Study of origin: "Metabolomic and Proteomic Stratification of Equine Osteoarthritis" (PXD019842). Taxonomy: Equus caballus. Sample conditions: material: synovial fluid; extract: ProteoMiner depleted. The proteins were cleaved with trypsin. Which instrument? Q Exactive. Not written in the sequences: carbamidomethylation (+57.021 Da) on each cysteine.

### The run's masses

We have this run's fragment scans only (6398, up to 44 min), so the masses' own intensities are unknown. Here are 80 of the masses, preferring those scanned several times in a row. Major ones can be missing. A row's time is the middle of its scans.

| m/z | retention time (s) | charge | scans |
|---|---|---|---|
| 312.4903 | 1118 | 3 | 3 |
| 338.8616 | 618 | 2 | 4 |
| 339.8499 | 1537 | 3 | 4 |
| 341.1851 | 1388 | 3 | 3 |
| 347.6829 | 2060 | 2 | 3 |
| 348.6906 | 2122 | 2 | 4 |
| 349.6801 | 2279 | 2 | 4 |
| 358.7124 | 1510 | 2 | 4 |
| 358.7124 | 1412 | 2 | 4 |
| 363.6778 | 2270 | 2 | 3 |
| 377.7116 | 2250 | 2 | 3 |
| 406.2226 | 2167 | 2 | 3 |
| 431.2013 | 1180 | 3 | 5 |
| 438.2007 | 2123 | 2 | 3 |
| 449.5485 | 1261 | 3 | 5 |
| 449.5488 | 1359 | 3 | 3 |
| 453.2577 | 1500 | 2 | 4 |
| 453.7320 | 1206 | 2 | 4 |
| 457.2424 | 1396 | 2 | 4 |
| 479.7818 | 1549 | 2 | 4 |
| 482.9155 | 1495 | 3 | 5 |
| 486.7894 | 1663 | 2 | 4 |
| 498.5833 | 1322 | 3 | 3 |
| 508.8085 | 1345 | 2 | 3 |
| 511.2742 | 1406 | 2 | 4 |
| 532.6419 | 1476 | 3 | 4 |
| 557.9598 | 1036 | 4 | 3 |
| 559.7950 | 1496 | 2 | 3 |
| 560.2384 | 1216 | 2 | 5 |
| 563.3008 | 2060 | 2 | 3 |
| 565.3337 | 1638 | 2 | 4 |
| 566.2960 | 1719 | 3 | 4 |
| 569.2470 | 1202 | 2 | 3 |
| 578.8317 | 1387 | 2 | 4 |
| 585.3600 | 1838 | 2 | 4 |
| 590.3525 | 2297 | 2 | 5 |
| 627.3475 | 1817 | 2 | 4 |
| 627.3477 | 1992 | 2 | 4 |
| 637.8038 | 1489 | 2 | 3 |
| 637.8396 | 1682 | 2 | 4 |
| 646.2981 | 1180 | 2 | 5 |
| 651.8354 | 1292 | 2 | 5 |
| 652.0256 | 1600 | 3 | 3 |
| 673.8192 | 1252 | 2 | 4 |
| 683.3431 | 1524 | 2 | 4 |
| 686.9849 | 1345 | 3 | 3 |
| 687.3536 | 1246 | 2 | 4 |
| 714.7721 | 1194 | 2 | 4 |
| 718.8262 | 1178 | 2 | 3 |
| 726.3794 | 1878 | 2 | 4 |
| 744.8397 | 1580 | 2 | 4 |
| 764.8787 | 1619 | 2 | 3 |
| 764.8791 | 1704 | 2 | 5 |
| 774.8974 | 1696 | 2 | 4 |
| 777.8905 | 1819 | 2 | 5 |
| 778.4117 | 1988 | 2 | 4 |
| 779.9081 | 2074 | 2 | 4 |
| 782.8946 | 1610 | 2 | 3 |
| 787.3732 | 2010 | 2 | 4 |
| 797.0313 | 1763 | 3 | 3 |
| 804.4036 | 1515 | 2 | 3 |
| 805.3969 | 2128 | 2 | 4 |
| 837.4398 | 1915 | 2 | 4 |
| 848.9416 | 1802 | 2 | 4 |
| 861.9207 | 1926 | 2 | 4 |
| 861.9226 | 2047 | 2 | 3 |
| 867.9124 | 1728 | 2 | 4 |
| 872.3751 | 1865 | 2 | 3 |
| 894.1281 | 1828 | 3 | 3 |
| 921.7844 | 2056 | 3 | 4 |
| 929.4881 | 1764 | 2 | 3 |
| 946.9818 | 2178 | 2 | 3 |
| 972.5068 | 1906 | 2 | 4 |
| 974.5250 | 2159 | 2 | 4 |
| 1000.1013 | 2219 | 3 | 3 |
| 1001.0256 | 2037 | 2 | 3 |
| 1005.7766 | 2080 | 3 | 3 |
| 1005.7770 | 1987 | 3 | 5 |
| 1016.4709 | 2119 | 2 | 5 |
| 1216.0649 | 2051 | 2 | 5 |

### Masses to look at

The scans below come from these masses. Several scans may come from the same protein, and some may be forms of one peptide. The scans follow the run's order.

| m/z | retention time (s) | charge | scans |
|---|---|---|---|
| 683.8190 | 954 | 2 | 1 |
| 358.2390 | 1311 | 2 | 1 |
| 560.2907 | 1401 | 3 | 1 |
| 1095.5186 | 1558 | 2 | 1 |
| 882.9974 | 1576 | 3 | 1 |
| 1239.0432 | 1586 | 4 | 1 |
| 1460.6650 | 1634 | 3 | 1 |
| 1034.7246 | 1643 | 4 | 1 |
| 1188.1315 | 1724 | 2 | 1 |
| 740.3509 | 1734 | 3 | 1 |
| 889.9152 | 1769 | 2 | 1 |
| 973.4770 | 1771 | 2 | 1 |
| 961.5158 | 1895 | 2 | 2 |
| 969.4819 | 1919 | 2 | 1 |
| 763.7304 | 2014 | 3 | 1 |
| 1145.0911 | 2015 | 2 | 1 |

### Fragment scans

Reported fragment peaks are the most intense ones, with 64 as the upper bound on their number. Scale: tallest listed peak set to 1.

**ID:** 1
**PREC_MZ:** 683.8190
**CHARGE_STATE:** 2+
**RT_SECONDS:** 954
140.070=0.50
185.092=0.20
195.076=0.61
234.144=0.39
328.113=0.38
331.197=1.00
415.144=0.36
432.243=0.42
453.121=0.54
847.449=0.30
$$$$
Interpretation: ETDSSSASAVTPSK
ID confidence: 0.90
Source protein: Ubiquitin carboxyl-terminal hydrolase (USP14, A0A5F5PHX0)
Ions assigned: 331.197 [y3+], 432.243 [y4+], 234.144 [y2+], 328.113 [b3-H2O+], 415.144 [b4-H2O+], 847.449 [y9+], 185.092 [internal PS]

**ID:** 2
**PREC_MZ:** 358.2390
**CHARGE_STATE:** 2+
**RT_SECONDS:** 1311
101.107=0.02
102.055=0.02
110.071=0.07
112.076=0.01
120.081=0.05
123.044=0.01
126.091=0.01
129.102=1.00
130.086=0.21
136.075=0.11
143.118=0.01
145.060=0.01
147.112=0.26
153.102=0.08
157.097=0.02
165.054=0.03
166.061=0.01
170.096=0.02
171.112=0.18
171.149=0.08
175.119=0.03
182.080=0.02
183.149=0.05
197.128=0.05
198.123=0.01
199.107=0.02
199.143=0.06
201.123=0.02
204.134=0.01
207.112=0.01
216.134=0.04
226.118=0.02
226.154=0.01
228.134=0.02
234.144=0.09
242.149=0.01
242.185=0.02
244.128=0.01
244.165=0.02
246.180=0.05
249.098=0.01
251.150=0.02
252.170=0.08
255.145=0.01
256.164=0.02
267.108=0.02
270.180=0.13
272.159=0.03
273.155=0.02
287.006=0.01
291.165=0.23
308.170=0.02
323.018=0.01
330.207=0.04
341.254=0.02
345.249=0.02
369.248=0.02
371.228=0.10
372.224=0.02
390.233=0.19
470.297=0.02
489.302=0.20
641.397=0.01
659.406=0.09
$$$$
Interpretation: TGLVVVK
ID confidence: 0.90
Source protein: Cytidine and dCMP deaminase domain-containing protein 1 (CDADC1, A0A9L0TKU2)
Ions assigned: 129.102 [y1-H2O+], 147.112 [y1+], 130.086 [y1-NH3+], 371.228 [b4+], 246.180 [y2+], 272.159 [b3+], 470.297 [b5+], 101.107 [imm. K], 244.165 [a3+], 345.249 [y3+]

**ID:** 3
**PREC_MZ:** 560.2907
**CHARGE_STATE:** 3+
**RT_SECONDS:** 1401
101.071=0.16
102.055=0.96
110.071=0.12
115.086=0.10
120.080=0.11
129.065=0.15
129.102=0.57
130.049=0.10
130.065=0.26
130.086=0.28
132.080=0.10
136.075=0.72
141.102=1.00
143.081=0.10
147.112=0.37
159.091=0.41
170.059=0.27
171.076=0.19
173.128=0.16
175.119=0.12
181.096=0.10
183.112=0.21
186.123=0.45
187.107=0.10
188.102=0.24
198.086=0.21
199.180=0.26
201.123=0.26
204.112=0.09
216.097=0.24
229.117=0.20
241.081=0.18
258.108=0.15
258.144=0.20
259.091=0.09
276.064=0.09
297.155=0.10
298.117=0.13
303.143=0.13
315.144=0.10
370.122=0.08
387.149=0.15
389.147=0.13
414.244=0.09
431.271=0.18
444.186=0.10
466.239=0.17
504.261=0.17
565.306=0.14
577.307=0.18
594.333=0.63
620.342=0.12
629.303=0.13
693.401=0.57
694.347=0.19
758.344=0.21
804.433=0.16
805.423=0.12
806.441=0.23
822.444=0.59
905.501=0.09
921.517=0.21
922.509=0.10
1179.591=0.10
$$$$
Interpretation: unassigned

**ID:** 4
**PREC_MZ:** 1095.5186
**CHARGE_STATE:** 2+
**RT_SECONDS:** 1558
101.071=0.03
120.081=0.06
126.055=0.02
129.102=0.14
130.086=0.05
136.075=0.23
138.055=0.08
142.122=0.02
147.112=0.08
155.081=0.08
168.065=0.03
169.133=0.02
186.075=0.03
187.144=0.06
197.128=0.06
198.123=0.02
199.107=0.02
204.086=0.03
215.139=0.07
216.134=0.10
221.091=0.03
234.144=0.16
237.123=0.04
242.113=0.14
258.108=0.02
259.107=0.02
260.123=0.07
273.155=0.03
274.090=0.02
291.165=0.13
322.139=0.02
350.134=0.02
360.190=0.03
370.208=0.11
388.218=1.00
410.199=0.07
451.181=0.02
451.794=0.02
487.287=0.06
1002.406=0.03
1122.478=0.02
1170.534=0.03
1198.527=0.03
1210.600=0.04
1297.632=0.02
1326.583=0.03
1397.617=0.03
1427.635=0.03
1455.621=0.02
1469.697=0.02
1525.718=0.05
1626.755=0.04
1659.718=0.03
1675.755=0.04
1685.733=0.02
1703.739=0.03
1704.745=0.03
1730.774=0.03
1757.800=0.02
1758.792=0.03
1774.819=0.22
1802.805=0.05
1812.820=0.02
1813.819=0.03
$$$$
Interpretation: not identified

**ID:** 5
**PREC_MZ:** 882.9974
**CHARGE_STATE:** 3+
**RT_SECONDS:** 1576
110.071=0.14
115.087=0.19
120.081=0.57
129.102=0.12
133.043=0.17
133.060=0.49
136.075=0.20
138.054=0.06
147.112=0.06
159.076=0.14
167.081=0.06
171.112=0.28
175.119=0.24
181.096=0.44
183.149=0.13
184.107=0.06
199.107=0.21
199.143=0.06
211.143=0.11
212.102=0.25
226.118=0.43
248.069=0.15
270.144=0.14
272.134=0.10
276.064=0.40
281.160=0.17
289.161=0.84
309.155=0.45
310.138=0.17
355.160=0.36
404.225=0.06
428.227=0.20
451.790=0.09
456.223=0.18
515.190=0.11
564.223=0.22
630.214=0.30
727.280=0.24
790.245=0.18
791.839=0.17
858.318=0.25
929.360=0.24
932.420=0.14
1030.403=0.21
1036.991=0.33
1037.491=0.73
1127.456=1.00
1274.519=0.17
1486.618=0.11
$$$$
Interpretation: DCPQECDCPPNFPTAMYCDNR
ID confidence: 0.99
Source protein: Fibromodulin (FMOD, A2Q126)
Ions assigned: 1127.456 [y9+], 289.161 [y2+], 120.081 [imm. F], 309.155 [internal PPN], 181.096 [internal PT-H2O], 226.118 [internal PQ], 276.064 [b2+], 355.160 [internal PQE], 630.214 [b5+], 171.112 [internal PT-CO], 212.102 [internal PN], 858.318 [y6+], 175.119 [y1+], 727.280 [y5+], 929.360 [y7+], 564.223 [y4+], 1030.403 [y8+], 199.107 [internal PT], 136.075 [imm. Y], 790.245 [b6+], 456.223 [internal PPNF], 133.043 [imm. C(cam)], 791.839 [y13++], 1274.519 [y10+], 248.069 [a2+], 270.144 [internal PTA], 515.190 [internal CPQE], 272.134 [y2-NH3+], 184.107 [internal PN-CO]

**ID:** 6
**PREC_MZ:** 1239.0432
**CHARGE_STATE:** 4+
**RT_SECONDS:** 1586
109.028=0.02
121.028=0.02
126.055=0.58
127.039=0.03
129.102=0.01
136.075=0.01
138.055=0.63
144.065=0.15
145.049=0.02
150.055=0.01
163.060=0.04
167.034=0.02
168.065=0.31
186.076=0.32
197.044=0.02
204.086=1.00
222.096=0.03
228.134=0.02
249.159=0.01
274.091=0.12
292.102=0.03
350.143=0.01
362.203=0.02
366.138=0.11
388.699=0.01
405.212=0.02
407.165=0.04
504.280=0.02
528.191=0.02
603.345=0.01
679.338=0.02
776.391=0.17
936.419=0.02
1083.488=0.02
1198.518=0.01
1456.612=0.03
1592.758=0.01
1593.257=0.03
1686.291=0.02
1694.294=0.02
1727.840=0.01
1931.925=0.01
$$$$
Interpretation: YIQVVYLHNNNISAVGSNDFCPPGYNTK, glycosylated (about 1769 Da of glycan, composition uncertain)
ID confidence: 0.90
Source protein: Decorin (DCN, O46542)
Ions assigned: 204.086 [ox HexNAc], 138.055 [ox HexNAc fragment], 186.076 [ox HexNAc-H2O], 168.065 [ox HexNAc-2H2O], 776.391 [y7+], 144.065 [ox HexNAc fragment], 366.138 [ox HexHexNAc], 1593.257 [Y0++ isotope], 1456.612 [y13+], 936.419 [y8+], 1694.294 [Y1++], 679.338 [y6+], 362.203 [y3+], 405.212 [b3+], 504.280 [b4+], 528.191 [ox Hex2HexNAc], 1083.488 [y9+], 228.134 [internal QV], 136.075 [imm. Y], 249.159 [a2+], 1198.518 [y10+], 129.102 [y1-H2O+], 1592.758 [Y0++], 603.345 [b5+], 388.699 [y7++]

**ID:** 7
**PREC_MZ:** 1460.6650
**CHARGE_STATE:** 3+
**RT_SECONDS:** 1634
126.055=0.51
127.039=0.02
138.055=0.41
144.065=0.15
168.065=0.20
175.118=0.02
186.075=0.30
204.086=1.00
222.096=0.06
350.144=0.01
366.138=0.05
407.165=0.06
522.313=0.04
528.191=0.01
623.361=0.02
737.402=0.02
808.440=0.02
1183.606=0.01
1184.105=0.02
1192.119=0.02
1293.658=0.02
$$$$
Interpretation: LGLSFNSISAVDNGSLANTPHLR carrying about 1997 Da of N-glycan of unsettled composition
ID confidence: 0.90
Source protein: Decorin (DCN, O46542)
Ions assigned: 204.086 [ox HexNAc], 138.055 [ox HexNAc fragment], 186.075 [ox HexNAc-H2O], 168.065 [ox HexNAc-2H2O], 144.065 [ox HexNAc fragment], 366.138 [ox HexHexNAc], 522.313 [y4+], 1293.658 [Y1++], 175.118 [y1+], 1192.119 [Y0++], 623.361 [y5+], 737.402 [y6+], 808.440 [y7+], 528.191 [ox Hex2HexNAc]

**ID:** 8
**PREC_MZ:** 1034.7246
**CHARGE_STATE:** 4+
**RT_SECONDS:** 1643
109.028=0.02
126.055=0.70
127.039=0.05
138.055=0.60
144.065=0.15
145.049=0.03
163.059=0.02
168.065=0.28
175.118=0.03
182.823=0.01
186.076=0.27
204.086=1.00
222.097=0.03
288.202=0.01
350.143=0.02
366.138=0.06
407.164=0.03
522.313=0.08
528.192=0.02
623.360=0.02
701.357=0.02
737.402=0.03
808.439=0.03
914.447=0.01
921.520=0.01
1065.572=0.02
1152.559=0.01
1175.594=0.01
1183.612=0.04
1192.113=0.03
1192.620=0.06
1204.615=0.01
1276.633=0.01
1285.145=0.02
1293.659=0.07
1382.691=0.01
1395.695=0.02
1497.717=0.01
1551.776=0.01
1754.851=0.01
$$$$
Interpretation: LGLSFNSISAVDNGSLANTPHLR plus an N-glycan near 1753 Da; its composition is open
ID confidence: 0.90
Source protein: Decorin (DCN, O46542)
Ions assigned: 204.086 [ox HexNAc], 138.055 [ox HexNAc fragment], 168.065 [ox HexNAc-2H2O], 186.076 [ox HexNAc-H2O], 144.065 [ox HexNAc fragment], 522.313 [y4+], 1293.659 [Y1++], 366.138 [ox HexHexNAc], 1192.620 [Y0++ isotope], 808.439 [y7+], 1192.113 [Y0++], 737.402 [y6+], 175.118 [y1+], 528.192 [ox Hex2HexNAc], 623.360 [y5+], 1065.572 [y10+], 701.357 [b7-H2O+], 1204.615 [b12+], 288.202 [y2+], 1276.633 [y12-H2O+], 921.520 [y8+], 1551.776 [y15+]

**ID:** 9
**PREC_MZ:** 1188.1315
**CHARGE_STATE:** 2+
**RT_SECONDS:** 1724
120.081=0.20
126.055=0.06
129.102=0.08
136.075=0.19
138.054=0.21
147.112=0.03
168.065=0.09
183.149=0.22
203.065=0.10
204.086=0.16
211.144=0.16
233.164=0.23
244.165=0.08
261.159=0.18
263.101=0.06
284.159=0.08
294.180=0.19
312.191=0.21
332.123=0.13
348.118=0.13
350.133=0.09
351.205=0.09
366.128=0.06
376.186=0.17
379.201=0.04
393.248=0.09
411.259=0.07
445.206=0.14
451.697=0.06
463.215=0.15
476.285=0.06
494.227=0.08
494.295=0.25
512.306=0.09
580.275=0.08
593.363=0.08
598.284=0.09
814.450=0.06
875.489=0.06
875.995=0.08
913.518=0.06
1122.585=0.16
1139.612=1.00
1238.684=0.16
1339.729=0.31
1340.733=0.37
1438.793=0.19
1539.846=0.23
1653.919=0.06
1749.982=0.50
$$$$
Interpretation: LFDSYPITVTVPEVVSRNNPK
ID confidence: 0.99
Source protein: Clusterin (CLU, Q29482)
Ions assigned: 1139.612 [y10+], 1749.982 [y16+], 1340.733 [y12+ isotope], 1339.729 [y12+], 233.164 [a2+], 1539.846 [y14+], 183.149 [internal PI-CO], 312.191 [internal PIT], 120.081 [imm. F], 294.180 [internal PIT-H2O], 1438.793 [y13+], 136.075 [imm. Y], 261.159 [b2+], 376.186 [b3+], 211.144 [internal PI], 1238.684 [y11+], 1122.585 [y10-NH3+], 463.215 [b4+], 445.206 [b4-H2O+], 332.123 [internal FDS-H2O], 348.118 [internal DSY-H2O], 203.065 [internal DS], 512.306 [internal PITVT], 350.133 [internal FDS], 875.995 [y16++ isotope], 244.165 [y2+], 129.102 [y1-H2O+], 411.259 [internal PITV], 263.101 [internal FD], 913.518 [y8+], 366.128 [internal DSY], 814.450 [y7+], 875.489 [y16++], 147.112 [y1+]

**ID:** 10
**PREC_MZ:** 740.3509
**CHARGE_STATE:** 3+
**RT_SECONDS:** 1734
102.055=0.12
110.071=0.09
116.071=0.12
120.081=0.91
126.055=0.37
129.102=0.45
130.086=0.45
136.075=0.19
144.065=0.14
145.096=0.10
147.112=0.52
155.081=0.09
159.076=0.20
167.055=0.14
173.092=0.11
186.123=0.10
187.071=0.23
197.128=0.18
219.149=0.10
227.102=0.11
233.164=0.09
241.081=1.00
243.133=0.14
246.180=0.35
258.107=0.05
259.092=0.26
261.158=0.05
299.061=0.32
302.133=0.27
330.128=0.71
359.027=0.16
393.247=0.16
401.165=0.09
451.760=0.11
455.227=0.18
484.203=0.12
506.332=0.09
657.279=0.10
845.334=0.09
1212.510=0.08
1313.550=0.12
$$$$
Interpretation: [Acetyl]-TDAATANGDDRDPEIELFVK
ID confidence: 0.90
Source protein: Chloride intracellular channel protein (CLIC5, A0A3Q2I8W6)
Ions assigned: 241.081 [b2-H2O+], 120.081 [imm. F], 330.128 [b3+], 147.112 [y1+], 130.086 [y1-NH3+], 129.102 [y1-H2O+], 246.180 [y2+], 302.133 [a3+], 259.092 [b2+], 187.071 [internal DA], 159.076 [internal DA-CO], 197.128 [y3++], 393.247 [y3+], 144.065 [b1+], 243.133 [internal EI], 484.203 [b5-H2O+], 102.055 [imm. E], 116.071 [a1+], 227.102 [internal PE], 173.092 [internal AT], 145.096 [internal AT-CO], 155.081 [internal AT-H2O], 401.165 [b4+], 233.164 [internal LF-CO], 506.332 [y4+], 261.158 [internal LF], 258.107 [internal DAA]

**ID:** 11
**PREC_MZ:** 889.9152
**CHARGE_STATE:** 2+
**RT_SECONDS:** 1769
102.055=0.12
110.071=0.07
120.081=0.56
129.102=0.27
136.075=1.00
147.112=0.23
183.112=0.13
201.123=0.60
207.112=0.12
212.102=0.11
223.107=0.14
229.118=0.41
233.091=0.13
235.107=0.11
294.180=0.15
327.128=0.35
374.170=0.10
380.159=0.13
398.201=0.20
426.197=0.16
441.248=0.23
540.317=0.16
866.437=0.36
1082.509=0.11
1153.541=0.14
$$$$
Interpretation: EVYSFASEPNDVFFK
ID confidence: 0.99
Source protein: Collagen alpha-3(VI) chain (COL6A3, A0A5F5PTP6)
Ions assigned: 136.075 [imm. Y], 201.123 [a2+], 120.081 [imm. F], 229.118 [b2+], 866.437 [y7+], 327.128 [internal PND], 129.102 [y1-H2O+], 147.112 [y1+], 441.248 [y3+], 426.197 [internal PNDV], 540.317 [y4+], 294.180 [y2+], 1153.541 [y10+], 207.112 [internal SF-CO], 102.055 [a1+], 235.107 [internal SF], 1082.509 [y9+], 212.102 [internal PN], 374.170 [b3-H2O+]

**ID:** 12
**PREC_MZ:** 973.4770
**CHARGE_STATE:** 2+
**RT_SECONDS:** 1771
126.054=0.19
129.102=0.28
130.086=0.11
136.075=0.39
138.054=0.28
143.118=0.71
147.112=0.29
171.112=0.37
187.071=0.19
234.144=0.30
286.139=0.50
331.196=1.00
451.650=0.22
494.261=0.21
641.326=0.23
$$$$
Interpretation: GIDASDYQTIQIFYPSK
ID confidence: 0.90
Source protein: Prolyl endopeptidase (PREP, F6YNM7)
Ions assigned: 331.196 [y3+], 143.118 [a2+], 286.139 [b3+], 136.075 [imm. Y], 171.112 [b2+], 234.144 [y2+], 147.112 [y1+], 129.102 [y1-H2O+], 641.326 [y5+], 494.261 [y4+], 187.071 [internal DA], 130.086 [y1-NH3+]

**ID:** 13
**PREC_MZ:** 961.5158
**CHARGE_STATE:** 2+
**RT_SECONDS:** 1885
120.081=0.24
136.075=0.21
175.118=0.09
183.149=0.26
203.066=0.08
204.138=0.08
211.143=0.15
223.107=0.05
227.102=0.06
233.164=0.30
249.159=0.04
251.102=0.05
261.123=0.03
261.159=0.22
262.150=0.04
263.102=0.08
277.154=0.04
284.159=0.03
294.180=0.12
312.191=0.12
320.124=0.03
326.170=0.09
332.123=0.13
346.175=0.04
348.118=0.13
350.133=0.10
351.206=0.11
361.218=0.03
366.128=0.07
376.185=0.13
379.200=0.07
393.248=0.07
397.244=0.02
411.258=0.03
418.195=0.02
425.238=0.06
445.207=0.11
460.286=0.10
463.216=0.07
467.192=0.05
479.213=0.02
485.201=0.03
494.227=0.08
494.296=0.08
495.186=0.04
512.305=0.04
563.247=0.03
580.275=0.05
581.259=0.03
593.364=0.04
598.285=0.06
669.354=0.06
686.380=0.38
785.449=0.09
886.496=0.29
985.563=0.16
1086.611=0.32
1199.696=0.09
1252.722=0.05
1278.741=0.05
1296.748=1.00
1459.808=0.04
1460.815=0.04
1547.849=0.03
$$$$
Against scan 9, this peptide measures about 453.23 Da lighter. Shared peaks include that scan's b2+, b3+ and b4+. Moved by the same mass: scan 9's y7+ to 361.218 (y3+ here), y8+ to 460.286 (y4+ here), y10+ to 686.380 (y6+ here), y11+ to 785.449 (y7+ here), y12+ to 886.496 (y8+ here).
Interpretation: LFDSYPITVTVPEVVSR
ID confidence: 0.99
Source protein: Clusterin (CLU, Q29482)
Ions assigned: 1296.748 [y12+], 686.380 [y6+], 1086.611 [y10+], 233.164 [a2+], 886.496 [y8+], 183.149 [internal PI-CO], 120.081 [imm. F], 261.159 [b2+], 136.075 [imm. Y], 985.563 [y9+], 211.143 [internal PI], 376.185 [b3+], 332.123 [internal FDS-H2O], 348.118 [internal DSY-H2O], 294.180 [internal PIT-H2O], 312.191 [internal PIT], 445.207 [b4-H2O+], 350.133 [internal FDS], 460.286 [y4+], 175.118 [y1+], 1199.696 [y11+], 326.170 [internal VPE], 785.449 [y7+], 203.066 [internal DS], 263.102 [internal FD], 366.128 [internal DSY], 463.216 [b4+], 425.238 [internal VPEV], 227.102 [internal PE], 669.354 [y6-NH3+], 251.102 [internal SY], 1278.741 [y12-H2O+], 223.107 [internal SY-CO], 262.150 [y2+], 512.305 [internal PITVT], 1460.815 [y13+ isotope], 1459.808 [y13+], 411.258 [internal PITV], 261.123 [internal YP], 361.218 [y3+], 397.244 [internal VTVP]

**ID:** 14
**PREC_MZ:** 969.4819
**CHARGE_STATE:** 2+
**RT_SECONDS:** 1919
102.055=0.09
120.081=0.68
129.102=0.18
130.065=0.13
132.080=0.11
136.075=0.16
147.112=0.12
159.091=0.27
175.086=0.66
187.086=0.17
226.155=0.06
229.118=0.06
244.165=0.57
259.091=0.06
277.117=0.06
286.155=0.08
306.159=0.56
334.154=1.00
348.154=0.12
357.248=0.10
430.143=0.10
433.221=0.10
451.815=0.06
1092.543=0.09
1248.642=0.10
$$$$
Interpretation: FWVEQGVDSSVFEALPK
ID confidence: 0.90
Source protein: Out at first protein homolog (OAF, F6TA04)
Ions assigned: 334.154 [b2+], 120.081 [imm. F], 244.165 [y2+], 306.159 [a2+], 159.091 [imm. W], 129.102 [y1-H2O+], 147.112 [y1+], 348.154 [internal FEA], 357.248 [y3+], 433.221 [b3+], 1248.642 [y12+], 102.055 [imm. E], 1092.543 [y10+], 286.155 [internal WV], 277.117 [internal FE], 229.118 [internal VE], 226.155 [y2-H2O+]

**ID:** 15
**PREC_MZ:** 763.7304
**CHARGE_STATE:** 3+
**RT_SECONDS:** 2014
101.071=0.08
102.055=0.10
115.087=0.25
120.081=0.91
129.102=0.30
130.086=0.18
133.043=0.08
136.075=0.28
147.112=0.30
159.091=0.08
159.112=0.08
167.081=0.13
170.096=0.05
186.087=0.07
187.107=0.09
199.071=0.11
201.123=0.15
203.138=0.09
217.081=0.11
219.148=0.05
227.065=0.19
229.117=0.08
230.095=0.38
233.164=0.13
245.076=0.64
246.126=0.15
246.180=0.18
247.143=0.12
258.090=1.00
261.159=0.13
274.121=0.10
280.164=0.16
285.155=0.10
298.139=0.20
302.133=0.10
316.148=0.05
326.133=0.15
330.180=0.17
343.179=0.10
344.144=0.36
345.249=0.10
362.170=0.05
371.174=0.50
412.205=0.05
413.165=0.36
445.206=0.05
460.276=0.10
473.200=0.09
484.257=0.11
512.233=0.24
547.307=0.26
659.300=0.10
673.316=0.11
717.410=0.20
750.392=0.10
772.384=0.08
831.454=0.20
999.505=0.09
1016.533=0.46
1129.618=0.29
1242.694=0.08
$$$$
Interpretation: EDVFLSVPCILGQNGISDVVK
ID confidence: 0.99
Source protein: L-lactate dehydrogenase (LDHA, A0A9L0S7B8)
Ions assigned: 258.090 [internal PC], 120.081 [imm. F], 245.076 [b2+], 371.174 [internal PCI], 1016.533 [y10+], 230.095 [internal PC-CO], 344.144 [b3+], 147.112 [y1+], 129.102 [y1-H2O+], 1129.618 [y11+], 547.307 [y5+], 717.410 [y7+], 831.454 [y8+], 227.065 [b2-H2O+], 130.086 [y1-NH3+], 246.180 [y2+], 201.123 [internal LS], 246.126 [internal CI-CO], 326.133 [b3-H2O+], 233.164 [internal FL-CO], 261.159 [internal FL], 247.143 [internal VF], 484.257 [internal PCIL], 217.081 [a2+], 673.316 [b6-H2O+], 345.249 [y3+], 460.276 [y4+], 274.121 [internal CI], 285.155 [internal NGI], 302.133 [internal SDV], 750.392 [y14++], 102.055 [a1+], 473.200 [b4-H2O+], 187.107 [internal SV], 999.505 [y10-NH3+], 1242.694 [y12+], 101.071 [imm. Q], 772.384 [b7-H2O+], 133.043 [imm. C(cam)], 159.112 [internal SV-CO], 186.087 [internal GQ], 219.148 [internal VF-CO], 316.148 [a3+], 362.170 [internal DVF]

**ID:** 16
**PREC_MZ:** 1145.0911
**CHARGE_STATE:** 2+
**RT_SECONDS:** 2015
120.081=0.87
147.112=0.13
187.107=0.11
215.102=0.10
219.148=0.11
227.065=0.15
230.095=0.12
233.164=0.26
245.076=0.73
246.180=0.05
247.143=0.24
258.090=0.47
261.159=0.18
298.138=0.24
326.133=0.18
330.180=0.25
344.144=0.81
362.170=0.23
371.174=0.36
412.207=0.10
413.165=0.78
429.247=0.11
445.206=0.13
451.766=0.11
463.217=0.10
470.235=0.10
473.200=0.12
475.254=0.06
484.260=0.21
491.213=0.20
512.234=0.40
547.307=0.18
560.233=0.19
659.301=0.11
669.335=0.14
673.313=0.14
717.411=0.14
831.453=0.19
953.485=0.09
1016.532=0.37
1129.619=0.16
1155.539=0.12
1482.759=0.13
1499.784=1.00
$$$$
Same neutral mass as scan 15, at another charge and at about the same time. The peaks in common include that scan's b3+, y1+, y2+, y5+, y7+, y8+, y10+ and y11+.
Interpretation: EDVFLSVPCILGQNGISDVVK
ID confidence: 0.98
Source protein: L-lactate dehydrogenase (LDHA, A0A9L0S7B8)
Ions assigned: 1499.784 [y14+], 120.081 [imm. F], 344.144 [b3+], 245.076 [b2+], 258.090 [internal PC], 1016.532 [y10+], 371.174 [internal PCI], 233.164 [internal FL-CO], 247.143 [internal VF], 362.170 [internal DVF], 484.260 [internal PCIL], 491.213 [b4+], 831.453 [y8+], 261.159 [internal FL], 547.307 [y5+], 326.133 [b3-H2O+], 1129.619 [y11+], 227.065 [b2-H2O+], 669.335 [internal PCILGQ], 673.313 [b6-H2O+], 717.411 [y7+], 147.112 [y1+], 1482.759 [y14-NH3+], 230.095 [internal PC-CO], 473.200 [b4-H2O+], 187.107 [internal SV], 219.148 [internal VF-CO], 463.217 [a4+], 215.102 [internal DV], 475.254 [internal DVFL], 246.180 [y2+]

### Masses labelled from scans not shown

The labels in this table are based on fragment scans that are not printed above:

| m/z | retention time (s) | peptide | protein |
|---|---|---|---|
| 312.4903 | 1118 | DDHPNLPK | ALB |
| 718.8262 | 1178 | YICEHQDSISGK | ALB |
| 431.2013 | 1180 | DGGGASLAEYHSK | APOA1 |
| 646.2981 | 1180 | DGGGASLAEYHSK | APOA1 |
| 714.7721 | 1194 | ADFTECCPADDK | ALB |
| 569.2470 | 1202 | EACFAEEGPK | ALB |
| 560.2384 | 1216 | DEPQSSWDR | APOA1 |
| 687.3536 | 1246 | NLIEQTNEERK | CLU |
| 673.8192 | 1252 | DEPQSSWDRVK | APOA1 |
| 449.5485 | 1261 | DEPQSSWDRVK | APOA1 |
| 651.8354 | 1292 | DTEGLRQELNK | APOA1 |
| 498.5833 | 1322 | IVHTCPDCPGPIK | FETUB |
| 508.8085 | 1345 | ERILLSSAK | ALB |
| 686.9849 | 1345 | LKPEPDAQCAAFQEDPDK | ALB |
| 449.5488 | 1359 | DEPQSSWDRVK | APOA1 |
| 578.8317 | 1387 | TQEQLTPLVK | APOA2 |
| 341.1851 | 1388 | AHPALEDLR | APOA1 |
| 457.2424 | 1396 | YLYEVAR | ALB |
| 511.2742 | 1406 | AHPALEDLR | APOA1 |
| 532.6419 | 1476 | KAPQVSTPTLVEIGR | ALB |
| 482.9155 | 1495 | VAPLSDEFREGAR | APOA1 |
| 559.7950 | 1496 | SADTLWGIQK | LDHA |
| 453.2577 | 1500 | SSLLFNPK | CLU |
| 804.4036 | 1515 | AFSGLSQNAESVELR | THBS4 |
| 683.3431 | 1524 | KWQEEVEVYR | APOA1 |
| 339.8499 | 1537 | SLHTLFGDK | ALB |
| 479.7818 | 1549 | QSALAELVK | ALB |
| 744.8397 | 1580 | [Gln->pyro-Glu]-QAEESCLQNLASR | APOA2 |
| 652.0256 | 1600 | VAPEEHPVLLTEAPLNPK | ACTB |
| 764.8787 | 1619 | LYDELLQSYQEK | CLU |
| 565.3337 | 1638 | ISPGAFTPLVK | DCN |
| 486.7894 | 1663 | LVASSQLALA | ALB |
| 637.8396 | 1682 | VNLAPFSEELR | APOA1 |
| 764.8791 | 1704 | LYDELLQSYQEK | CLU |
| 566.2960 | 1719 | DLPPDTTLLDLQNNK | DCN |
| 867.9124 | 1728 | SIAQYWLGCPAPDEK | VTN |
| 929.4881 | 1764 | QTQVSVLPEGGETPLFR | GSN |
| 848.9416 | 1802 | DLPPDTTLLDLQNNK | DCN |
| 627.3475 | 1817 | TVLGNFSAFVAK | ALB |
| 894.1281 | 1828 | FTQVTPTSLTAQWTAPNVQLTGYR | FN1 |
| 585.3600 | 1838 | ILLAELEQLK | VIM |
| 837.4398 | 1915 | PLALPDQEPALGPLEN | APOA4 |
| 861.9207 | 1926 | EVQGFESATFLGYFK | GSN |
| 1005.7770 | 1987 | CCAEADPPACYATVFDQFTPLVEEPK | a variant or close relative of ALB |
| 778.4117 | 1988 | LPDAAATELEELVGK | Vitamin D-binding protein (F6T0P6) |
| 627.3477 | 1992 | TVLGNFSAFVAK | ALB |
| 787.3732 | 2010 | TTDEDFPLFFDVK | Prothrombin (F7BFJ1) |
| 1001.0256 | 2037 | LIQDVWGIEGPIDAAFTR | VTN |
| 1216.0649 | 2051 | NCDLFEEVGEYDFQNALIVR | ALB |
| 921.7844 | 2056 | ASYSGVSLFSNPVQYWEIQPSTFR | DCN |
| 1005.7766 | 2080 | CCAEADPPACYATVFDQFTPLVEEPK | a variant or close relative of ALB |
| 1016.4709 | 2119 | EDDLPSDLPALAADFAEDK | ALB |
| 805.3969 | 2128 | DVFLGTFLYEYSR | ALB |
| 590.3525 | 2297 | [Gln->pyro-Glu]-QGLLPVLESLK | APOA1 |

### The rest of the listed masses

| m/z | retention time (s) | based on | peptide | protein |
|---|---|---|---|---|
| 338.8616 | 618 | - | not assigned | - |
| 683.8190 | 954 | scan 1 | ETDSSSASAVTPSK | USP14 |
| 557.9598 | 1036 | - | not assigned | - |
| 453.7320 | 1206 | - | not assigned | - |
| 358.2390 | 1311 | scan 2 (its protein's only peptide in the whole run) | TGLVVVK | CDADC1 (rests on one peptide) |
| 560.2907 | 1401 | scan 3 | not assigned | - |
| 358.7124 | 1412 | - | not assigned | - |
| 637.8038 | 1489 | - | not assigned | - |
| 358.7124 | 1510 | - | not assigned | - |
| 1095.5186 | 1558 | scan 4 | not assigned | - |
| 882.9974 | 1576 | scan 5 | DCPQECDCPPNFPTAMYCDNR | FMOD |
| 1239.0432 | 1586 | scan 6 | YIQVVYLHNNNISAVGSNDFCPPGYNTK, glycosylated (about 1769 Da of glycan, composition uncertain) | DCN |
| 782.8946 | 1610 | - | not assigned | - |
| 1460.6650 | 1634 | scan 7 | LGLSFNSISAVDNGSLANTPHLR with an N-glycan of about 1997 Da, composition not settled | DCN |
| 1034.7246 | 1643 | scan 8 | LGLSFNSISAVDNGSLANTPHLR with an N-glycan of about 1753 Da, composition not settled | DCN |
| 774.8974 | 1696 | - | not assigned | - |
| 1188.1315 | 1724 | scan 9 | LFDSYPITVTVPEVVSRNNPK | CLU |
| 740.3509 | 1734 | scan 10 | [Acetyl]-TDAATANGDDRDPEIELFVK | CLIC5 |
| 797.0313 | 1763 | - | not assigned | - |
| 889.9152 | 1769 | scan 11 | EVYSFASEPNDVFFK | COL6A3 |
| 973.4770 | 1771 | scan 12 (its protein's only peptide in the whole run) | GIDASDYQTIQIFYPSK | PREP (rests on one peptide) |
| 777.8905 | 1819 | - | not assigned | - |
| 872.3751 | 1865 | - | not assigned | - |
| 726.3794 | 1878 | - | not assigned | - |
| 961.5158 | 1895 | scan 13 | LFDSYPITVTVPEVVSR | CLU |
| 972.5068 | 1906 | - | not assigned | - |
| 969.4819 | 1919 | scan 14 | FWVEQGVDSSVFEALPK | OAF |
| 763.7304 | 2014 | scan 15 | EDVFLSVPCILGQNGISDVVK | LDHA |
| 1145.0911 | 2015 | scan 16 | EDVFLSVPCILGQNGISDVVK | LDHA |
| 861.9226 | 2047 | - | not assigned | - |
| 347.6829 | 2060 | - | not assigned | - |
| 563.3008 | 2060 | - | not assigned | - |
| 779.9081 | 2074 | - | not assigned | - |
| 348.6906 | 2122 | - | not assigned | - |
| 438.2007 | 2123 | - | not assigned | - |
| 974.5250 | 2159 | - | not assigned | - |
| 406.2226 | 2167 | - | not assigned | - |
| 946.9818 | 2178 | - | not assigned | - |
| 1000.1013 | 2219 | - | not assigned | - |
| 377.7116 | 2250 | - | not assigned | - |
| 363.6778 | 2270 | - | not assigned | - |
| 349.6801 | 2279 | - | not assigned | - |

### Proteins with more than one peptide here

- Scans 6, 7 and 8: 2 peptides of Decorin (DCN, O46542). These scans cover residues 251-273 and 294-321 of its 360 residues.
- Scans 9 and 13: 2 peptides of Clusterin (CLU, Q29482). These scans cover residues 409-429 of its 449 residues.